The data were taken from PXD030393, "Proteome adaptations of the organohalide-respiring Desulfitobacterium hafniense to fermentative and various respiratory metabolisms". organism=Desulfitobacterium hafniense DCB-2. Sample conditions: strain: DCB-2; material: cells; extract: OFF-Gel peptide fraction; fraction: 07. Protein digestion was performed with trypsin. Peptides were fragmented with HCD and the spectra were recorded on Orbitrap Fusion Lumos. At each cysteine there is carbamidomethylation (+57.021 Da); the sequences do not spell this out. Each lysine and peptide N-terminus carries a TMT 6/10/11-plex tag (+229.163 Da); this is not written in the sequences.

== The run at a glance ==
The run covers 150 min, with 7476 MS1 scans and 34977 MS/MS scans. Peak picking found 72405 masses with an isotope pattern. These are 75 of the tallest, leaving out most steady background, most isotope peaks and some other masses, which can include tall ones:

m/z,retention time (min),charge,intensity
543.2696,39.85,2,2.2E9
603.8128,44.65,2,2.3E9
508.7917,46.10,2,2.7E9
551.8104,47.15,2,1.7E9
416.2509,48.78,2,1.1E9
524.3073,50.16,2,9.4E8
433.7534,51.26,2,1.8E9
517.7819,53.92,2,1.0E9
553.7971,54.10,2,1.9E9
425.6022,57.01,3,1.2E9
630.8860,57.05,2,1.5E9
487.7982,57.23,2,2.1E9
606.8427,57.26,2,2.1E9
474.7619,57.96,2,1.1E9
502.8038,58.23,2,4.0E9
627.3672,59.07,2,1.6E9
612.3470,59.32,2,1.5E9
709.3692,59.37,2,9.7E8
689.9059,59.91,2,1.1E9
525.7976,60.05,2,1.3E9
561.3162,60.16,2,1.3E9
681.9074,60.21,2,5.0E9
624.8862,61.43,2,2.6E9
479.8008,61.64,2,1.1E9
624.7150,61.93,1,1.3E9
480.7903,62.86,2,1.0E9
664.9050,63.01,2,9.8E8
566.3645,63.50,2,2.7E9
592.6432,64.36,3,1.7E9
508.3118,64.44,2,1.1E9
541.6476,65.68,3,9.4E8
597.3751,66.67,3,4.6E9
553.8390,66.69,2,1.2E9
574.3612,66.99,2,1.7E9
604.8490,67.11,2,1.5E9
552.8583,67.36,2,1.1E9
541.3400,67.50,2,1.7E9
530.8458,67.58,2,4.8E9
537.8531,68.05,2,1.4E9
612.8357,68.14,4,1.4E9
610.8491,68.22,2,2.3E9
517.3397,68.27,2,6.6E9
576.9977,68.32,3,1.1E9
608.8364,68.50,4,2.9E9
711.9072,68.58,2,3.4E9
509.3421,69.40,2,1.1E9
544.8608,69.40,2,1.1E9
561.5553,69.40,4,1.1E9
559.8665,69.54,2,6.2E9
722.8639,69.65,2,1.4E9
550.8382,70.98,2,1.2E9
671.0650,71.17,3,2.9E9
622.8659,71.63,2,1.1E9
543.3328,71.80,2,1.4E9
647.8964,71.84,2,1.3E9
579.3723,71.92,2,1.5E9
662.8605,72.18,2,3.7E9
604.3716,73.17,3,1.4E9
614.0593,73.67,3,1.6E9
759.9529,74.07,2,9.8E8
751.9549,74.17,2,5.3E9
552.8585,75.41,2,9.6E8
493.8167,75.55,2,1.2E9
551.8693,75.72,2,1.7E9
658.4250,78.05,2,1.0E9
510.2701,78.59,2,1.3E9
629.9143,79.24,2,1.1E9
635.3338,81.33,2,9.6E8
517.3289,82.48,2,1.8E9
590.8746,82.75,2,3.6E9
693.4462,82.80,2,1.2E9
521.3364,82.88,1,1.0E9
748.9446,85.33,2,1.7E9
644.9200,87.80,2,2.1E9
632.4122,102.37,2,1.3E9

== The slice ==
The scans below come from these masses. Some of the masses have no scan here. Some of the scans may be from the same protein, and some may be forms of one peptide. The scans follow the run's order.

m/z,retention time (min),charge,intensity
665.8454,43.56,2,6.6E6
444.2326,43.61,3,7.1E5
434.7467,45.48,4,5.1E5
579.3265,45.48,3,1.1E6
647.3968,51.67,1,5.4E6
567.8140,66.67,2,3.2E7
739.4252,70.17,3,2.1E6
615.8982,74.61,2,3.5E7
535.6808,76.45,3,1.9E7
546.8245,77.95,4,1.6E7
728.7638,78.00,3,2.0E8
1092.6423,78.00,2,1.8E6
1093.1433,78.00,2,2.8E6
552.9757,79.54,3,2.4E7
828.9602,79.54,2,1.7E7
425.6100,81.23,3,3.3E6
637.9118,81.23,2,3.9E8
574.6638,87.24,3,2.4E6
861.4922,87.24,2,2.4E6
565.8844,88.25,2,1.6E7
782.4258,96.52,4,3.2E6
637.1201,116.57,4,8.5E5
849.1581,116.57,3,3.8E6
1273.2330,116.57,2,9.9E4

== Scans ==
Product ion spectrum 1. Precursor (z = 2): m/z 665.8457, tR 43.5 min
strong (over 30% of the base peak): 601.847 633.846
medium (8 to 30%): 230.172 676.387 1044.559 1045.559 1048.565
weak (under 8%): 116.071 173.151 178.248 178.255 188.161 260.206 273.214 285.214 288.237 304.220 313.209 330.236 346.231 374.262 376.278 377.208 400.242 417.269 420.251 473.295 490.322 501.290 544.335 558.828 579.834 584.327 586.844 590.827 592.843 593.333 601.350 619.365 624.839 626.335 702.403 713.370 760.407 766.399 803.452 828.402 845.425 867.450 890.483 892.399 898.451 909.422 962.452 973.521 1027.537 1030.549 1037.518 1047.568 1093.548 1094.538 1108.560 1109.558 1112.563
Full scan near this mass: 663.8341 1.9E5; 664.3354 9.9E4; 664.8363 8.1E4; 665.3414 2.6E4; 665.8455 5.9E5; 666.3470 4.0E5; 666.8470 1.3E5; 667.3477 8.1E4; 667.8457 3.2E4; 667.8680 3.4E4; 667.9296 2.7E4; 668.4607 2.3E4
Rank 1: M(ox)STM(ox)ENK
Conf.: very likely
Not ruled out: none
From: 4-hydroxy-3-methylbut-2-enyl diphosphate reductase (ispH, B8G2Q3)
Ion assignments:
230.172: intact tag
376.278: y1
377.208: b1
400.242: b2-CH4SO
473.295: y2-NH3
490.322: y2
501.290: b3-CH4SO
601.350: y3-H2O
619.365: y3
633.846: precursor-CH4SO²⁺
702.403: y4-CH4SO
766.399: y4
803.452: y5-CH4SO
867.450: y5
890.483: y6-CH4SO

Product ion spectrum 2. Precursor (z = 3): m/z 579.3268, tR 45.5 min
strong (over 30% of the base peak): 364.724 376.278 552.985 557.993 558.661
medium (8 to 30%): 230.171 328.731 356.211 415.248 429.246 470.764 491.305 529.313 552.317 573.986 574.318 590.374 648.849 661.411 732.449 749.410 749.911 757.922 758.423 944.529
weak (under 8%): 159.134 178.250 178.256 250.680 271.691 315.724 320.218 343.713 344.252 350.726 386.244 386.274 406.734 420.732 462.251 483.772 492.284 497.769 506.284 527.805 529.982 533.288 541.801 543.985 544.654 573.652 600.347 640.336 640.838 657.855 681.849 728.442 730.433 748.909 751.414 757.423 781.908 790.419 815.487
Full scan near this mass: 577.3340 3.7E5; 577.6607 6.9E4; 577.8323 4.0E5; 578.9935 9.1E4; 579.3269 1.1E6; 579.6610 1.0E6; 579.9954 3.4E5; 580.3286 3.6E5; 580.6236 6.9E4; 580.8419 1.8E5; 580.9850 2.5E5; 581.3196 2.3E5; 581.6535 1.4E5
Rank 1: RRADEM(ox)AAVDK
Conf.: near certain
Not ruled out: none
From: 4-hydroxy-3-methylbut-2-enyl diphosphate reductase (ispH, B8G2Q3)
Ion assignments:
230.171: intact tag
271.691: b2²⁺
356.211: b4-NH3²⁺
364.724: b4²⁺
376.278: y1
386.274: b1
420.732: b5-NH3²⁺
429.246: b5²⁺
491.305: y2
557.993: precursor-CH4SO³⁺
573.652: precursor-NH3³⁺
573.986: precursor-NH3³⁺ isotope
574.318: precursor-NH3³⁺ 2nd isotope
590.374: y3
661.411: y4
728.442: b4
732.449: y5
815.487: y6-CH4SO
944.529: y7-CH4SO

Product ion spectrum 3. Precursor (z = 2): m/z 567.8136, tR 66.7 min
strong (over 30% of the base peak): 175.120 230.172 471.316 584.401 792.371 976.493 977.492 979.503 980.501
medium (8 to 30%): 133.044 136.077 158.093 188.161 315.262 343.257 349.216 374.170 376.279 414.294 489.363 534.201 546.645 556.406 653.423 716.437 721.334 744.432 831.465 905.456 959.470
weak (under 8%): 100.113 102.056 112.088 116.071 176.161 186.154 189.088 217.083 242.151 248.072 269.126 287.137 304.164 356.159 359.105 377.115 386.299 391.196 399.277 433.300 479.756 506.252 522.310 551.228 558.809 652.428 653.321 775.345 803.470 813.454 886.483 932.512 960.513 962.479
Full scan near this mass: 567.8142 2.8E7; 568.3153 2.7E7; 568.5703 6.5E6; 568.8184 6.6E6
Rank 1: LAGICSER
Conf.: near certain
Not ruled out: none
From: 4-hydroxy-3-methylbut-2-enyl diphosphate reductase (ispH, B8G2Q3)
Ion assignments:
102.056: Imm-E
112.088: Imm-R-NH3
133.044: Imm-C(cam)
158.093: y1-NH3
175.120: y1
189.088: internal SE-CO
217.083: internal SE
230.172: intact tag
242.151: internal AGI
248.072: internal CS
287.137: y2-NH3
304.164: y2
315.262: a1
343.257: b1
359.105: internal CSE-H2O
374.170: y3-NH3
377.115: internal CSE
386.299: a2
391.196: y3
414.294: b2
471.316: b3
534.201: y4-NH3
551.228: y4
556.406: a4
558.809: precursor-H2O²⁺
584.401: b4
716.437: a5
721.334: y6
744.432: b5
775.345: y7-NH3
792.371: y7
803.470: a6
813.454: b6-H2O
831.465: b6
932.512: a7
960.513: b7

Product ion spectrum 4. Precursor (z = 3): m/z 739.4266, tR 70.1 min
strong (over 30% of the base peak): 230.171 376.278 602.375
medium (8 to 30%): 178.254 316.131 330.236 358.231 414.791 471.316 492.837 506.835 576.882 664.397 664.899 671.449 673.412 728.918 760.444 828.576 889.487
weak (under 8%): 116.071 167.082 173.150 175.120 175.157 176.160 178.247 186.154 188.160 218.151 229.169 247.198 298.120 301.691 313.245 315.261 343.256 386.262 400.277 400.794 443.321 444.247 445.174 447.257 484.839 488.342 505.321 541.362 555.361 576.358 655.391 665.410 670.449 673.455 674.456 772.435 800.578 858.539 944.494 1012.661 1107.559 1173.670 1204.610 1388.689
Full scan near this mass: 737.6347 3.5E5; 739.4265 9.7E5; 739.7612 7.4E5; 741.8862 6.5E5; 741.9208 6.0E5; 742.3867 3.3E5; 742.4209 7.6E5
Rank 1: QLKPSPW(diox)ESAPEK
Conf.: very likely
Not ruled out: none
From: 4-hydroxy-3-methylbut-2-enyl diphosphate reductase (ispH, B8G2Q3)
Ion assignments:
230.171: intact tag
301.691: y3²⁺
316.131: internal PW(diox)
330.236: a1
358.231: b1
376.278: y1
414.791: b3²⁺
443.321: a2
445.174: internal PW(diox)E
471.316: b2
505.321: y2
506.835: b5²⁺
555.361: b6²⁺
602.375: y3
664.397: b7²⁺
664.899: b7²⁺ isotope
673.412: y4
728.918: b8²⁺
760.444: y5
772.435: b9²⁺
800.578: a3
828.576: b3
889.487: y6
1012.661: b5
1107.559: y7
1204.610: y8
1388.689: y10

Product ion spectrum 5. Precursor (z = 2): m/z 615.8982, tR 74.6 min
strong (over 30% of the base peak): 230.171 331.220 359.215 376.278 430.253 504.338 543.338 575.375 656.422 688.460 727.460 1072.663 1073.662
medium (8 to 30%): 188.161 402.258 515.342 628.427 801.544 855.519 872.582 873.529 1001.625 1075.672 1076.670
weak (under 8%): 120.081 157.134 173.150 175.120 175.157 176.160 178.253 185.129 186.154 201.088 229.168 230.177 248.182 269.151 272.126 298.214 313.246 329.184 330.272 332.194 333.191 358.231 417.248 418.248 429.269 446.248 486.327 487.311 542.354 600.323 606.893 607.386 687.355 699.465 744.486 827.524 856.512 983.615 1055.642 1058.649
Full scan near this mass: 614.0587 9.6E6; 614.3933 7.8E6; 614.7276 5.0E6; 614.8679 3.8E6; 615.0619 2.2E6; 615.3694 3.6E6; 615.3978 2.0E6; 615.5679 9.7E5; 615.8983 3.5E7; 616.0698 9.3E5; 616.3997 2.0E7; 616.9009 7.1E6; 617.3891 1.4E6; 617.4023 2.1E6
Rank 1: EALLAQK
Conf.: near certain
Not ruled out: none
From: Aminotransferase class I and II (Dhaf_2948, B8FYP8)
Ion assignments:
157.134: internal AL-CO
185.129: internal AL
230.171: intact tag
298.214: internal ALL
331.220: a1
359.215: b1
376.278: y1
402.258: a2
430.253: b2
486.327: y2-H2O
487.311: y2-NH3
504.338: y2
515.342: a3
543.338: b3
575.375: y3
606.893: precursor-H2O²⁺
607.386: precursor-NH3²⁺
628.427: a4
656.422: b4
688.460: y4
699.465: a5
727.460: b5
801.544: y5
827.524: a6
855.519: b6
872.582: y6

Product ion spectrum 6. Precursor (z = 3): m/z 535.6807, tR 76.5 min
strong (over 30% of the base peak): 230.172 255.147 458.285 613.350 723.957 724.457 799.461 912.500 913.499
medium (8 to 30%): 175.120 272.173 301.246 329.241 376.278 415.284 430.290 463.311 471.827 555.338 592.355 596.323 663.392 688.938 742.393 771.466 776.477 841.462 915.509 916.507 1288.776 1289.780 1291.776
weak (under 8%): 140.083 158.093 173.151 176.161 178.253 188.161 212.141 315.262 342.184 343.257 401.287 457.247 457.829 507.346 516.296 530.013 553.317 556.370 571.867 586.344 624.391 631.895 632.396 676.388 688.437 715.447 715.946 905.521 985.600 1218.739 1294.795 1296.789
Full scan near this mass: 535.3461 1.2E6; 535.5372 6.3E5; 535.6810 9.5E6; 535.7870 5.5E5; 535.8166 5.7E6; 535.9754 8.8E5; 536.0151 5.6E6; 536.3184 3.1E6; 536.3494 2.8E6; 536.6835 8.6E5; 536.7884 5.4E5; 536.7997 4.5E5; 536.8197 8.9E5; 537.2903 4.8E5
Rank 1: LKELAESK
Conf.: very likely
Not ruled out: none
From: 4-hydroxy-3-methylbut-2-enyl diphosphate reductase (ispH, B8G2Q3)
Ion assignments:
230.172: intact tag
315.262: a1
343.257: b1
376.278: y1
415.284: b3²⁺
463.311: y2
471.827: b4²⁺
507.346: b5²⁺
571.867: b6²⁺
592.355: y3
631.895: y7²⁺
632.396: y7²⁺ isotope
663.392: y4
776.477: y5
905.521: y6
Likely interfering peptide: VEPPFPR (2+), giving y1 175.120, y2 272.173, b2 458.285, y4 516.296, b3 555.338, y5 613.350, y6 742.393, b5 799.461

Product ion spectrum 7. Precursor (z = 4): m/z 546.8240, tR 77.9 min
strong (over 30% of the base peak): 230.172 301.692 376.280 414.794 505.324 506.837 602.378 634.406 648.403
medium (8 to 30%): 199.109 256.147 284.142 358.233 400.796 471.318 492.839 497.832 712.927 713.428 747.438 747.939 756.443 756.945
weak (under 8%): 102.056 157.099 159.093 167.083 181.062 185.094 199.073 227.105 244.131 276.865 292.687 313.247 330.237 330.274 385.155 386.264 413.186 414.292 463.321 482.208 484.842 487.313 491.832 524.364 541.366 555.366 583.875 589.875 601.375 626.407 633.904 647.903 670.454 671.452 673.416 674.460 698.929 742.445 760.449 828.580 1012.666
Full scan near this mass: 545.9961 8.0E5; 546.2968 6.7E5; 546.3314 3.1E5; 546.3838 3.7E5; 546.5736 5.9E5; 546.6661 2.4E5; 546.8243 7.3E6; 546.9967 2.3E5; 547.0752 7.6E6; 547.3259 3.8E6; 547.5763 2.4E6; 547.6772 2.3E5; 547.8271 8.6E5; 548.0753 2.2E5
Relative to scan 4, this peptide measures about 31.99 Da lighter. Shared peaks include that scan's b5²⁺, b6²⁺, y1, y2, y3, y3²⁺, y4 and y5. Shifted by that mass, divided by the ion's charge: scan 4's b7²⁺ to 648.403, b8²⁺ to 712.927, b9²⁺ to 756.443.
Rank 1: QLKPSPWESAPEK
Conf.: near certain
Not ruled out: none
From: 4-hydroxy-3-methylbut-2-enyl diphosphate reductase (ispH, B8G2Q3)
Ion assignments:
102.056: Imm-E
157.099: internal PS-CO
159.093: Imm-W
167.083: internal PS-H2O
185.094: internal PS
199.109: internal PE-CO
227.105: internal PE
230.172: intact tag
256.147: internal PW-CO
284.142: internal PW
292.687: y3-H2O²⁺
301.692: y3²⁺
330.237: a1
358.233: b1
376.280: y1
413.186: internal PWE
414.794: b3²⁺
463.321: b4²⁺
471.318: b2
487.313: y2-H2O
497.832: b5-H2O²⁺
505.324: y2
506.837: b5²⁺
555.366: b6²⁺
602.378: y3
648.403: b7²⁺
673.416: y4
712.927: b8²⁺
713.428: b8²⁺ isotope
742.445: y5-H2O
747.438: b9-H2O²⁺
747.939: b9-H2O²⁺ isotope
756.443: b9²⁺
756.945: b9²⁺ isotope
760.449: y5
828.580: b3
1012.666: b5

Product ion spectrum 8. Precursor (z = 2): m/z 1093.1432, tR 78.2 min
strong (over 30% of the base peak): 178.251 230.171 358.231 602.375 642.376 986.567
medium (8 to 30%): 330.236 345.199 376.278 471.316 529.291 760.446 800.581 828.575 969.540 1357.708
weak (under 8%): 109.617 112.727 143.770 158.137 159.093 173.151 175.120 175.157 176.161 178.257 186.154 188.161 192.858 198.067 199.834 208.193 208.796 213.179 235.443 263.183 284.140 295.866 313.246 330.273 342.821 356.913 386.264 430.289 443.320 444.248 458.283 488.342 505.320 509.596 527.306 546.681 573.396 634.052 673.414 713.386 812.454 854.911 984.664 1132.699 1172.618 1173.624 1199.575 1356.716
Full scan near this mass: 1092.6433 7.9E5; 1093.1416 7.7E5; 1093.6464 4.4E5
Rank 1: QLKPSPWESAPEK picked at isotope +1
Conf.: near certain
Not ruled out: none
From: 4-hydroxy-3-methylbut-2-enyl diphosphate reductase (ispH, B8G2Q3)
Ion assignments:
159.093: Imm-W
230.171: intact tag
330.236: a1
358.231: b1
376.278: y1
443.320: a2
471.316: b2
505.320: y2
602.375: y3
673.414: y4
760.446: y5
800.581: a3
828.575: b3
1172.618: y8
1173.624: y8 isotope
1356.716: y10
1357.708: y10 isotope

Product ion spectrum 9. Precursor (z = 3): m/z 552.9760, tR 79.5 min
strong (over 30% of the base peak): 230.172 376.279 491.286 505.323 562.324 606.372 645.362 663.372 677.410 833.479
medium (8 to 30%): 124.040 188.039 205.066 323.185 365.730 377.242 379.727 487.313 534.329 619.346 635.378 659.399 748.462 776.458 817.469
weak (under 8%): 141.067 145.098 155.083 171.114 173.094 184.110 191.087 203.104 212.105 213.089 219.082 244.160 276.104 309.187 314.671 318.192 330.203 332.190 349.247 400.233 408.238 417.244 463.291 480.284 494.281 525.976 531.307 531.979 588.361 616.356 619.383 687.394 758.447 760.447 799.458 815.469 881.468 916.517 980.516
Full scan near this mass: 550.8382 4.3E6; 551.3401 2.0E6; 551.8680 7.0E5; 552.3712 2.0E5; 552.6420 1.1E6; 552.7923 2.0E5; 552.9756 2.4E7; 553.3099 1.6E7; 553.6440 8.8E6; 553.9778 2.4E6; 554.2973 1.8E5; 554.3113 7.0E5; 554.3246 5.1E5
Rank 1: FNATIGM(ox)ATEK
Conf.: near certain
Not ruled out: none
From: Aminotransferase class I and II (Dhaf_2948, B8FYP8)
Ion assignments:
145.098: internal AT-CO
155.083: internal AT-H2O
171.114: internal IG
173.094: internal AT
191.087: internal M(ox)A-CO
205.066: internal GM(ox)
219.082: internal M(ox)A
230.172: intact tag
244.160: y2-H2O²⁺
276.104: internal GM(ox)A
330.203: y4-H2O²⁺
349.247: a1
376.279: y1
377.242: b1
463.291: a2
487.313: y2-H2O
491.286: b2
505.323: y2
534.329: a3
562.324: b3
588.361: y3-H2O
606.372: y3
635.378: a4
645.362: b4-H2O
659.399: y4-H2O
663.372: b4
677.410: y4
748.462: a5
758.447: b5-H2O
760.447: y5-CH4SO
776.458: b5
815.469: b6-H2O
817.469: y6-CH4SO
833.479: b6
881.468: y6
916.517: b7-CH4SO
980.516: b7

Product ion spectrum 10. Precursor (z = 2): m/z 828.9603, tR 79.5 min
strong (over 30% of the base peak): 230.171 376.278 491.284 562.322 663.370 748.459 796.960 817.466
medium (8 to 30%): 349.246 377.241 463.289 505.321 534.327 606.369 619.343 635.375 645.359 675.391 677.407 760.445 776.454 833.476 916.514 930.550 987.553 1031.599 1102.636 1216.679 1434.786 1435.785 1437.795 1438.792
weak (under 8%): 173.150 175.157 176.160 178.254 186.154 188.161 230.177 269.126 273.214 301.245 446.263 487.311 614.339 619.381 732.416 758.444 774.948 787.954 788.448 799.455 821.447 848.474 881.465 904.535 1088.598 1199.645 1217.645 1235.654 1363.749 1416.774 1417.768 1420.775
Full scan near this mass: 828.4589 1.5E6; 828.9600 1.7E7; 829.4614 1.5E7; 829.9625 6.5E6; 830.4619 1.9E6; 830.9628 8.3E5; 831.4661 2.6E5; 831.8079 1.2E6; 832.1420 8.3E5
The same neutral mass as scan 9, at another charge and at about the same time. Recurring here: that scan's b4, b5, b6, y1, y2, y3, y4 and y6.
Rank 1: FNATIGM(ox)ATEK
Conf.: near certain
Not ruled out: none
From: Aminotransferase class I and II (Dhaf_2948, B8FYP8)
Ion assignments:
230.171: intact tag
349.246: a1
376.278: y1
377.241: b1
463.289: a2
487.311: y2-H2O
491.284: b2
505.321: y2
534.327: a3
562.322: b3
606.369: y3
635.375: a4
645.359: b4-H2O
663.370: b4
677.407: y4
748.459: a5
758.444: b5-H2O
760.445: y5-CH4SO
776.454: b5
796.960: precursor-CH4SO²⁺
817.466: y6-CH4SO
833.476: b6
881.465: y6
916.514: b7-CH4SO
930.550: y7-CH4SO
987.553: b8-CH4SO
1031.599: y8-CH4SO
1088.598: b9-CH4SO
1102.636: y9-CH4SO
1216.679: y10-CH4SO
1217.645: b10-CH4SO

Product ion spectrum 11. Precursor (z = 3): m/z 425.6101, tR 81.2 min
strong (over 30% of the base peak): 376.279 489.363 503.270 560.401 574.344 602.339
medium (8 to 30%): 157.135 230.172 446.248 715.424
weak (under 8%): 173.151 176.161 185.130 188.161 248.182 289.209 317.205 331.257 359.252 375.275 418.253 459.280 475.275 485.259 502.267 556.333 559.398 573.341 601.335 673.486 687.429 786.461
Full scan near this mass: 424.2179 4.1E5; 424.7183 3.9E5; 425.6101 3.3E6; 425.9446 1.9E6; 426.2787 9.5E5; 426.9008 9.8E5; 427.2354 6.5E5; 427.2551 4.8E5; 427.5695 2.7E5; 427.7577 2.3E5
Rank 1: SEGVIALK
Conf.: near certain
Not ruled out: none
From: 4-hydroxy-3-methylbut-2-enyl diphosphate reductase (ispH, B8G2Q3)
Ion assignments:
157.135: internal IA-CO
185.130: internal IA
230.172: intact tag
289.209: a1
317.205: b1
359.252: y1-NH3
376.279: y1
418.253: a2
446.248: b2
475.275: a3
485.259: b3-H2O
489.363: y2
503.270: b3
560.401: y3
574.344: a4
602.339: b4
673.486: y4
687.429: a5
715.424: b5
786.461: b6

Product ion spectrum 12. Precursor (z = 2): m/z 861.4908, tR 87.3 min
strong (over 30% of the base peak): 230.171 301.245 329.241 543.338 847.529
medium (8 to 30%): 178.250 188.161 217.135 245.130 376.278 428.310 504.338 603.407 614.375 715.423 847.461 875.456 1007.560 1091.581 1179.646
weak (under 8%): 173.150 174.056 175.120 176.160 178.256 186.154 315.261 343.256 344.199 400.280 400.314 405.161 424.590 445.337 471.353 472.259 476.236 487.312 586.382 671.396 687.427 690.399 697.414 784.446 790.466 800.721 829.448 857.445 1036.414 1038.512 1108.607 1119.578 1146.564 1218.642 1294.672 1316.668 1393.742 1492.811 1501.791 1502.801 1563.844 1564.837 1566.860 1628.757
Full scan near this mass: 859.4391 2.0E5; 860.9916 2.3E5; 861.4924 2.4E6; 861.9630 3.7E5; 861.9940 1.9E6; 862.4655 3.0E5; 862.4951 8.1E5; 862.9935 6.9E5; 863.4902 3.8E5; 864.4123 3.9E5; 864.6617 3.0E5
Rank 1: VVDATCPFVQK
Conf.: near certain
Not ruled out: none
From: 4-hydroxy-3-methylbut-2-enyl diphosphate reductase (ispH, B8G2Q3)
Ion assignments:
217.135: internal PF-CO
230.171: intact tag
245.130: internal PF
301.245: a1
329.241: b1
344.199: internal PFV
376.278: y1
400.314: a2
405.161: internal CPF
428.310: b2
472.259: internal PFVQ
487.312: y2-NH3
504.338: y2
543.338: b3
586.382: y3-NH3
603.407: y3
614.375: b4
687.427: a5
697.414: b5-H2O
715.423: b5
847.461: a6
847.529: y5
857.445: b6-H2O
875.456: b6
1007.560: y6
1091.581: y7-NH3
1108.607: y7
1119.578: b8
1179.646: y8
1218.642: b9
1294.672: y9
1393.742: y10

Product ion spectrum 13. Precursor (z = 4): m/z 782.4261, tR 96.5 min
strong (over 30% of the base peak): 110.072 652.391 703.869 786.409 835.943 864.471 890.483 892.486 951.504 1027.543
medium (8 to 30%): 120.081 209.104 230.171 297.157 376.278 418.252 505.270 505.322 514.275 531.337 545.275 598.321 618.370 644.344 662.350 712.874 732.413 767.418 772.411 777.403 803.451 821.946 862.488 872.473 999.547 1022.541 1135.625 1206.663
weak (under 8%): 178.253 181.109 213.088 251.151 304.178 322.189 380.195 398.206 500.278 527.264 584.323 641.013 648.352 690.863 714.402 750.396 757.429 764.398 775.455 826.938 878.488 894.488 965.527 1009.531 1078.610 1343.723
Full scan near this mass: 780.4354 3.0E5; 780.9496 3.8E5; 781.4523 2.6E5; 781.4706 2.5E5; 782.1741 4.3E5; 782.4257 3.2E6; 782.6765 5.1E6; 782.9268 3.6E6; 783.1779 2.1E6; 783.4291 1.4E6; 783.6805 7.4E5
Rank 1: STISNASHPAQTFVLHALASPDFEK
Conf.: near certain
Not ruled out: none
From: Aminotransferase class I and II (Dhaf_2948, B8FYP8)
Ion assignments:
110.072: Imm-H
120.081: Imm-F
181.109: internal HA-CO
209.104: internal HA
213.088: internal PD
230.171: intact tag
251.151: internal LH
297.157: internal PAQ
322.189: internal LHA
376.278: y1
398.206: internal PAQT
418.252: b2
505.270: b8-H2O²⁺
505.322: y2
514.275: b8²⁺
531.337: b3
545.275: internal PAQTF
598.321: b10²⁺
618.370: b4
641.013: b16³⁺
644.344: internal PAQTFV
652.391: y3
662.350: b11²⁺
703.869: b12-H2O²⁺
712.874: b12²⁺
714.402: b5-H2O
732.413: b5
750.396: y4-NH3
767.418: y4
775.455: a6
777.403: b13-H2O²⁺
786.409: b13²⁺
803.451: b6
826.938: b14-H2O²⁺
835.943: b14²⁺
862.488: a7
864.471: y5
872.473: b7-H2O
890.483: b7
892.486: b15²⁺
951.504: y6
999.547: a8
1009.531: b8-H2O
1022.541: y7
1027.543: b8
1135.625: y8
1206.663: y9
1343.723: y10

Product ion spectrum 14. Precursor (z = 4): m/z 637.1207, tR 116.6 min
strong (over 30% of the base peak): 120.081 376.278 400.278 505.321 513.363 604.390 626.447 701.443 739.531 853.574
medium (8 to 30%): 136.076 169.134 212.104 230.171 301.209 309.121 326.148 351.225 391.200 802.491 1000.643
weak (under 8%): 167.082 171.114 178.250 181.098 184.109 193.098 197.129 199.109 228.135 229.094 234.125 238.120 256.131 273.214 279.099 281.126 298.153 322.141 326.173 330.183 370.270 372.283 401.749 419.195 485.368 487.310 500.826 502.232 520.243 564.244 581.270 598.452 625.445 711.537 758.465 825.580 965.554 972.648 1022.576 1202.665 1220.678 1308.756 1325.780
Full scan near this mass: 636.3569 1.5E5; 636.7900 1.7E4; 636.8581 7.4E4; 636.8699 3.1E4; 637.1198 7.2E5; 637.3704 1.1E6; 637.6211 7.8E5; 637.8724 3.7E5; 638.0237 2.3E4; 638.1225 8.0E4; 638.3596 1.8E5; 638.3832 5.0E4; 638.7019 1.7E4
Rank 1: AVLLLNFPNNPTGYTPVEK
Conf.: near certain
Not ruled out: none
From: Aminotransferase class I and II (Dhaf_2948, B8FYP8)
Ion assignments:
120.081: Imm-F
136.076: Imm-Y
169.134: internal PV-CO
171.114: internal PT-CO
181.098: internal PT-H2O
184.109: internal PN-CO
197.129: internal PV
199.109: internal PT
212.104: internal PN
228.135: internal LN
229.094: internal NN
230.171: intact tag
238.120: internal PTG-H2O
256.131: internal PTG
273.214: a1
301.209: b1
322.141: internal TGY
326.148: internal PNN
326.173: internal PVE
351.225: y4²⁺
372.283: a2
376.278: y1
400.278: b2
401.749: y5²⁺
419.195: internal PTGY
485.368: a3
487.310: y2-H2O
505.321: y2
513.363: b3
520.243: internal PTGYT
581.270: internal PNNPTG
598.452: a4
604.390: y3
626.447: b4
701.443: y4
711.537: a5
739.531: b5
802.491: y5
825.580: a6
853.574: b6
965.554: y6
972.648: a7
1000.643: b7
1022.576: y7
1202.665: y9-H2O
1220.678: y9
1308.756: b10-NH3
1325.780: b10

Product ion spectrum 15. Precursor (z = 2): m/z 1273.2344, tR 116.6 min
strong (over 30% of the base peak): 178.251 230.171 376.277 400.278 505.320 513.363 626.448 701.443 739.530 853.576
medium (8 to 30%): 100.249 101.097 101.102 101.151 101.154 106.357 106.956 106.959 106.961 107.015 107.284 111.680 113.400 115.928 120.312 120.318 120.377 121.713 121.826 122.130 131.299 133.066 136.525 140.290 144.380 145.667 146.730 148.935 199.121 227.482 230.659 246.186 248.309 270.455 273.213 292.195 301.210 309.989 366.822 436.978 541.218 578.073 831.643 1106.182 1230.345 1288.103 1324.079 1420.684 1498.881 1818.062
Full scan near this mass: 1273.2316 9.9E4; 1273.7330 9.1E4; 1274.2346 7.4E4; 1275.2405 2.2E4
The same neutral mass as scan 14, at another charge and at about the same time. Recurring here: scan 14's b2, b3, b4, b5, b6, y1, y2 and y4.
Rank 1: AVLLLNFPNNPTGYTPVEK
Conf.: near certain
Not ruled out: none
From: Aminotransferase class I and II (Dhaf_2948, B8FYP8)
Ion assignments:
230.171: intact tag
273.213: a1
301.210: b1
376.277: y1
400.278: b2
505.320: y2
513.363: b3
626.448: b4
701.443: y4
739.530: b5
853.576: b6

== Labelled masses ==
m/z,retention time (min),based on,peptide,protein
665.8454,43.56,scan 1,M(ox)STM(ox)ENK,ispH
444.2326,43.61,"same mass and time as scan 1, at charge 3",M(ox)STM(ox)ENK,ispH
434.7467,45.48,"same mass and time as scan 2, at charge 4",RRADEM(ox)AAVDK,ispH
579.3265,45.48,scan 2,RRADEM(ox)AAVDK,ispH
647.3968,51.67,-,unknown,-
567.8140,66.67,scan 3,LAGICSER,ispH
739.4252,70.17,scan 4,QLKPSPW(diox)ESAPEK,ispH
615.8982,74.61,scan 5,EALLAQK,Aminotransferase class I and II (B8FYP8)
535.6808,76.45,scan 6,LKELAESK,ispH
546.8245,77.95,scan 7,QLKPSPWESAPEK,ispH
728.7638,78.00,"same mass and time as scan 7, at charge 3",QLKPSPWESAPEK,ispH
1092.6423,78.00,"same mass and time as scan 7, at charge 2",QLKPSPWESAPEK,ispH
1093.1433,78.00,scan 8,QLKPSPWESAPEK picked at isotope +1,ispH
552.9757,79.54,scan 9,FNATIGM(ox)ATEK,Aminotransferase class I and II (B8FYP8)
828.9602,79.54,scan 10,FNATIGM(ox)ATEK,Aminotransferase class I and II (B8FYP8)
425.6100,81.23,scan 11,SEGVIALK,ispH
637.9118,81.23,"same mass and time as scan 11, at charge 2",SEGVIALK,ispH
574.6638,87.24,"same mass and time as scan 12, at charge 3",VVDATCPFVQK,ispH
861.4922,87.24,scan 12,VVDATCPFVQK,ispH
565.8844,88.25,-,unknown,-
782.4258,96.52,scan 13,STISNASHPAQTFVLHALASPDFEK,Aminotransferase class I and II (B8FYP8)
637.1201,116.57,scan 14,AVLLLNFPNNPTGYTPVEK,Aminotransferase class I and II (B8FYP8)
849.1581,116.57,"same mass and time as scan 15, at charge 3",AVLLLNFPNNPTGYTPVEK,Aminotransferase class I and II (B8FYP8)
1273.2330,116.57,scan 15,AVLLLNFPNNPTGYTPVEK,Aminotransferase class I and II (B8FYP8)

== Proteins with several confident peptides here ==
- Scans 1, 2, 3, 4, 6, 7, 8, 11 and 12: 7 peptides of 4-hydroxy-3-methylbut-2-enyl diphosphate reductase (ispH, B8G2Q3). These scans cover residues 89-99, 221-228, 271-277, 321-328, 367-385 and 540-552 of its 661 residues.
- Scans 5, 9, 10, 13, 14 and 15: 4 peptides of Aminotransferase class I and II (Dhaf_2948, B8FYP8). These scans cover residues 50-60, 181-187, 192-210 and 306-330 of its 429 residues.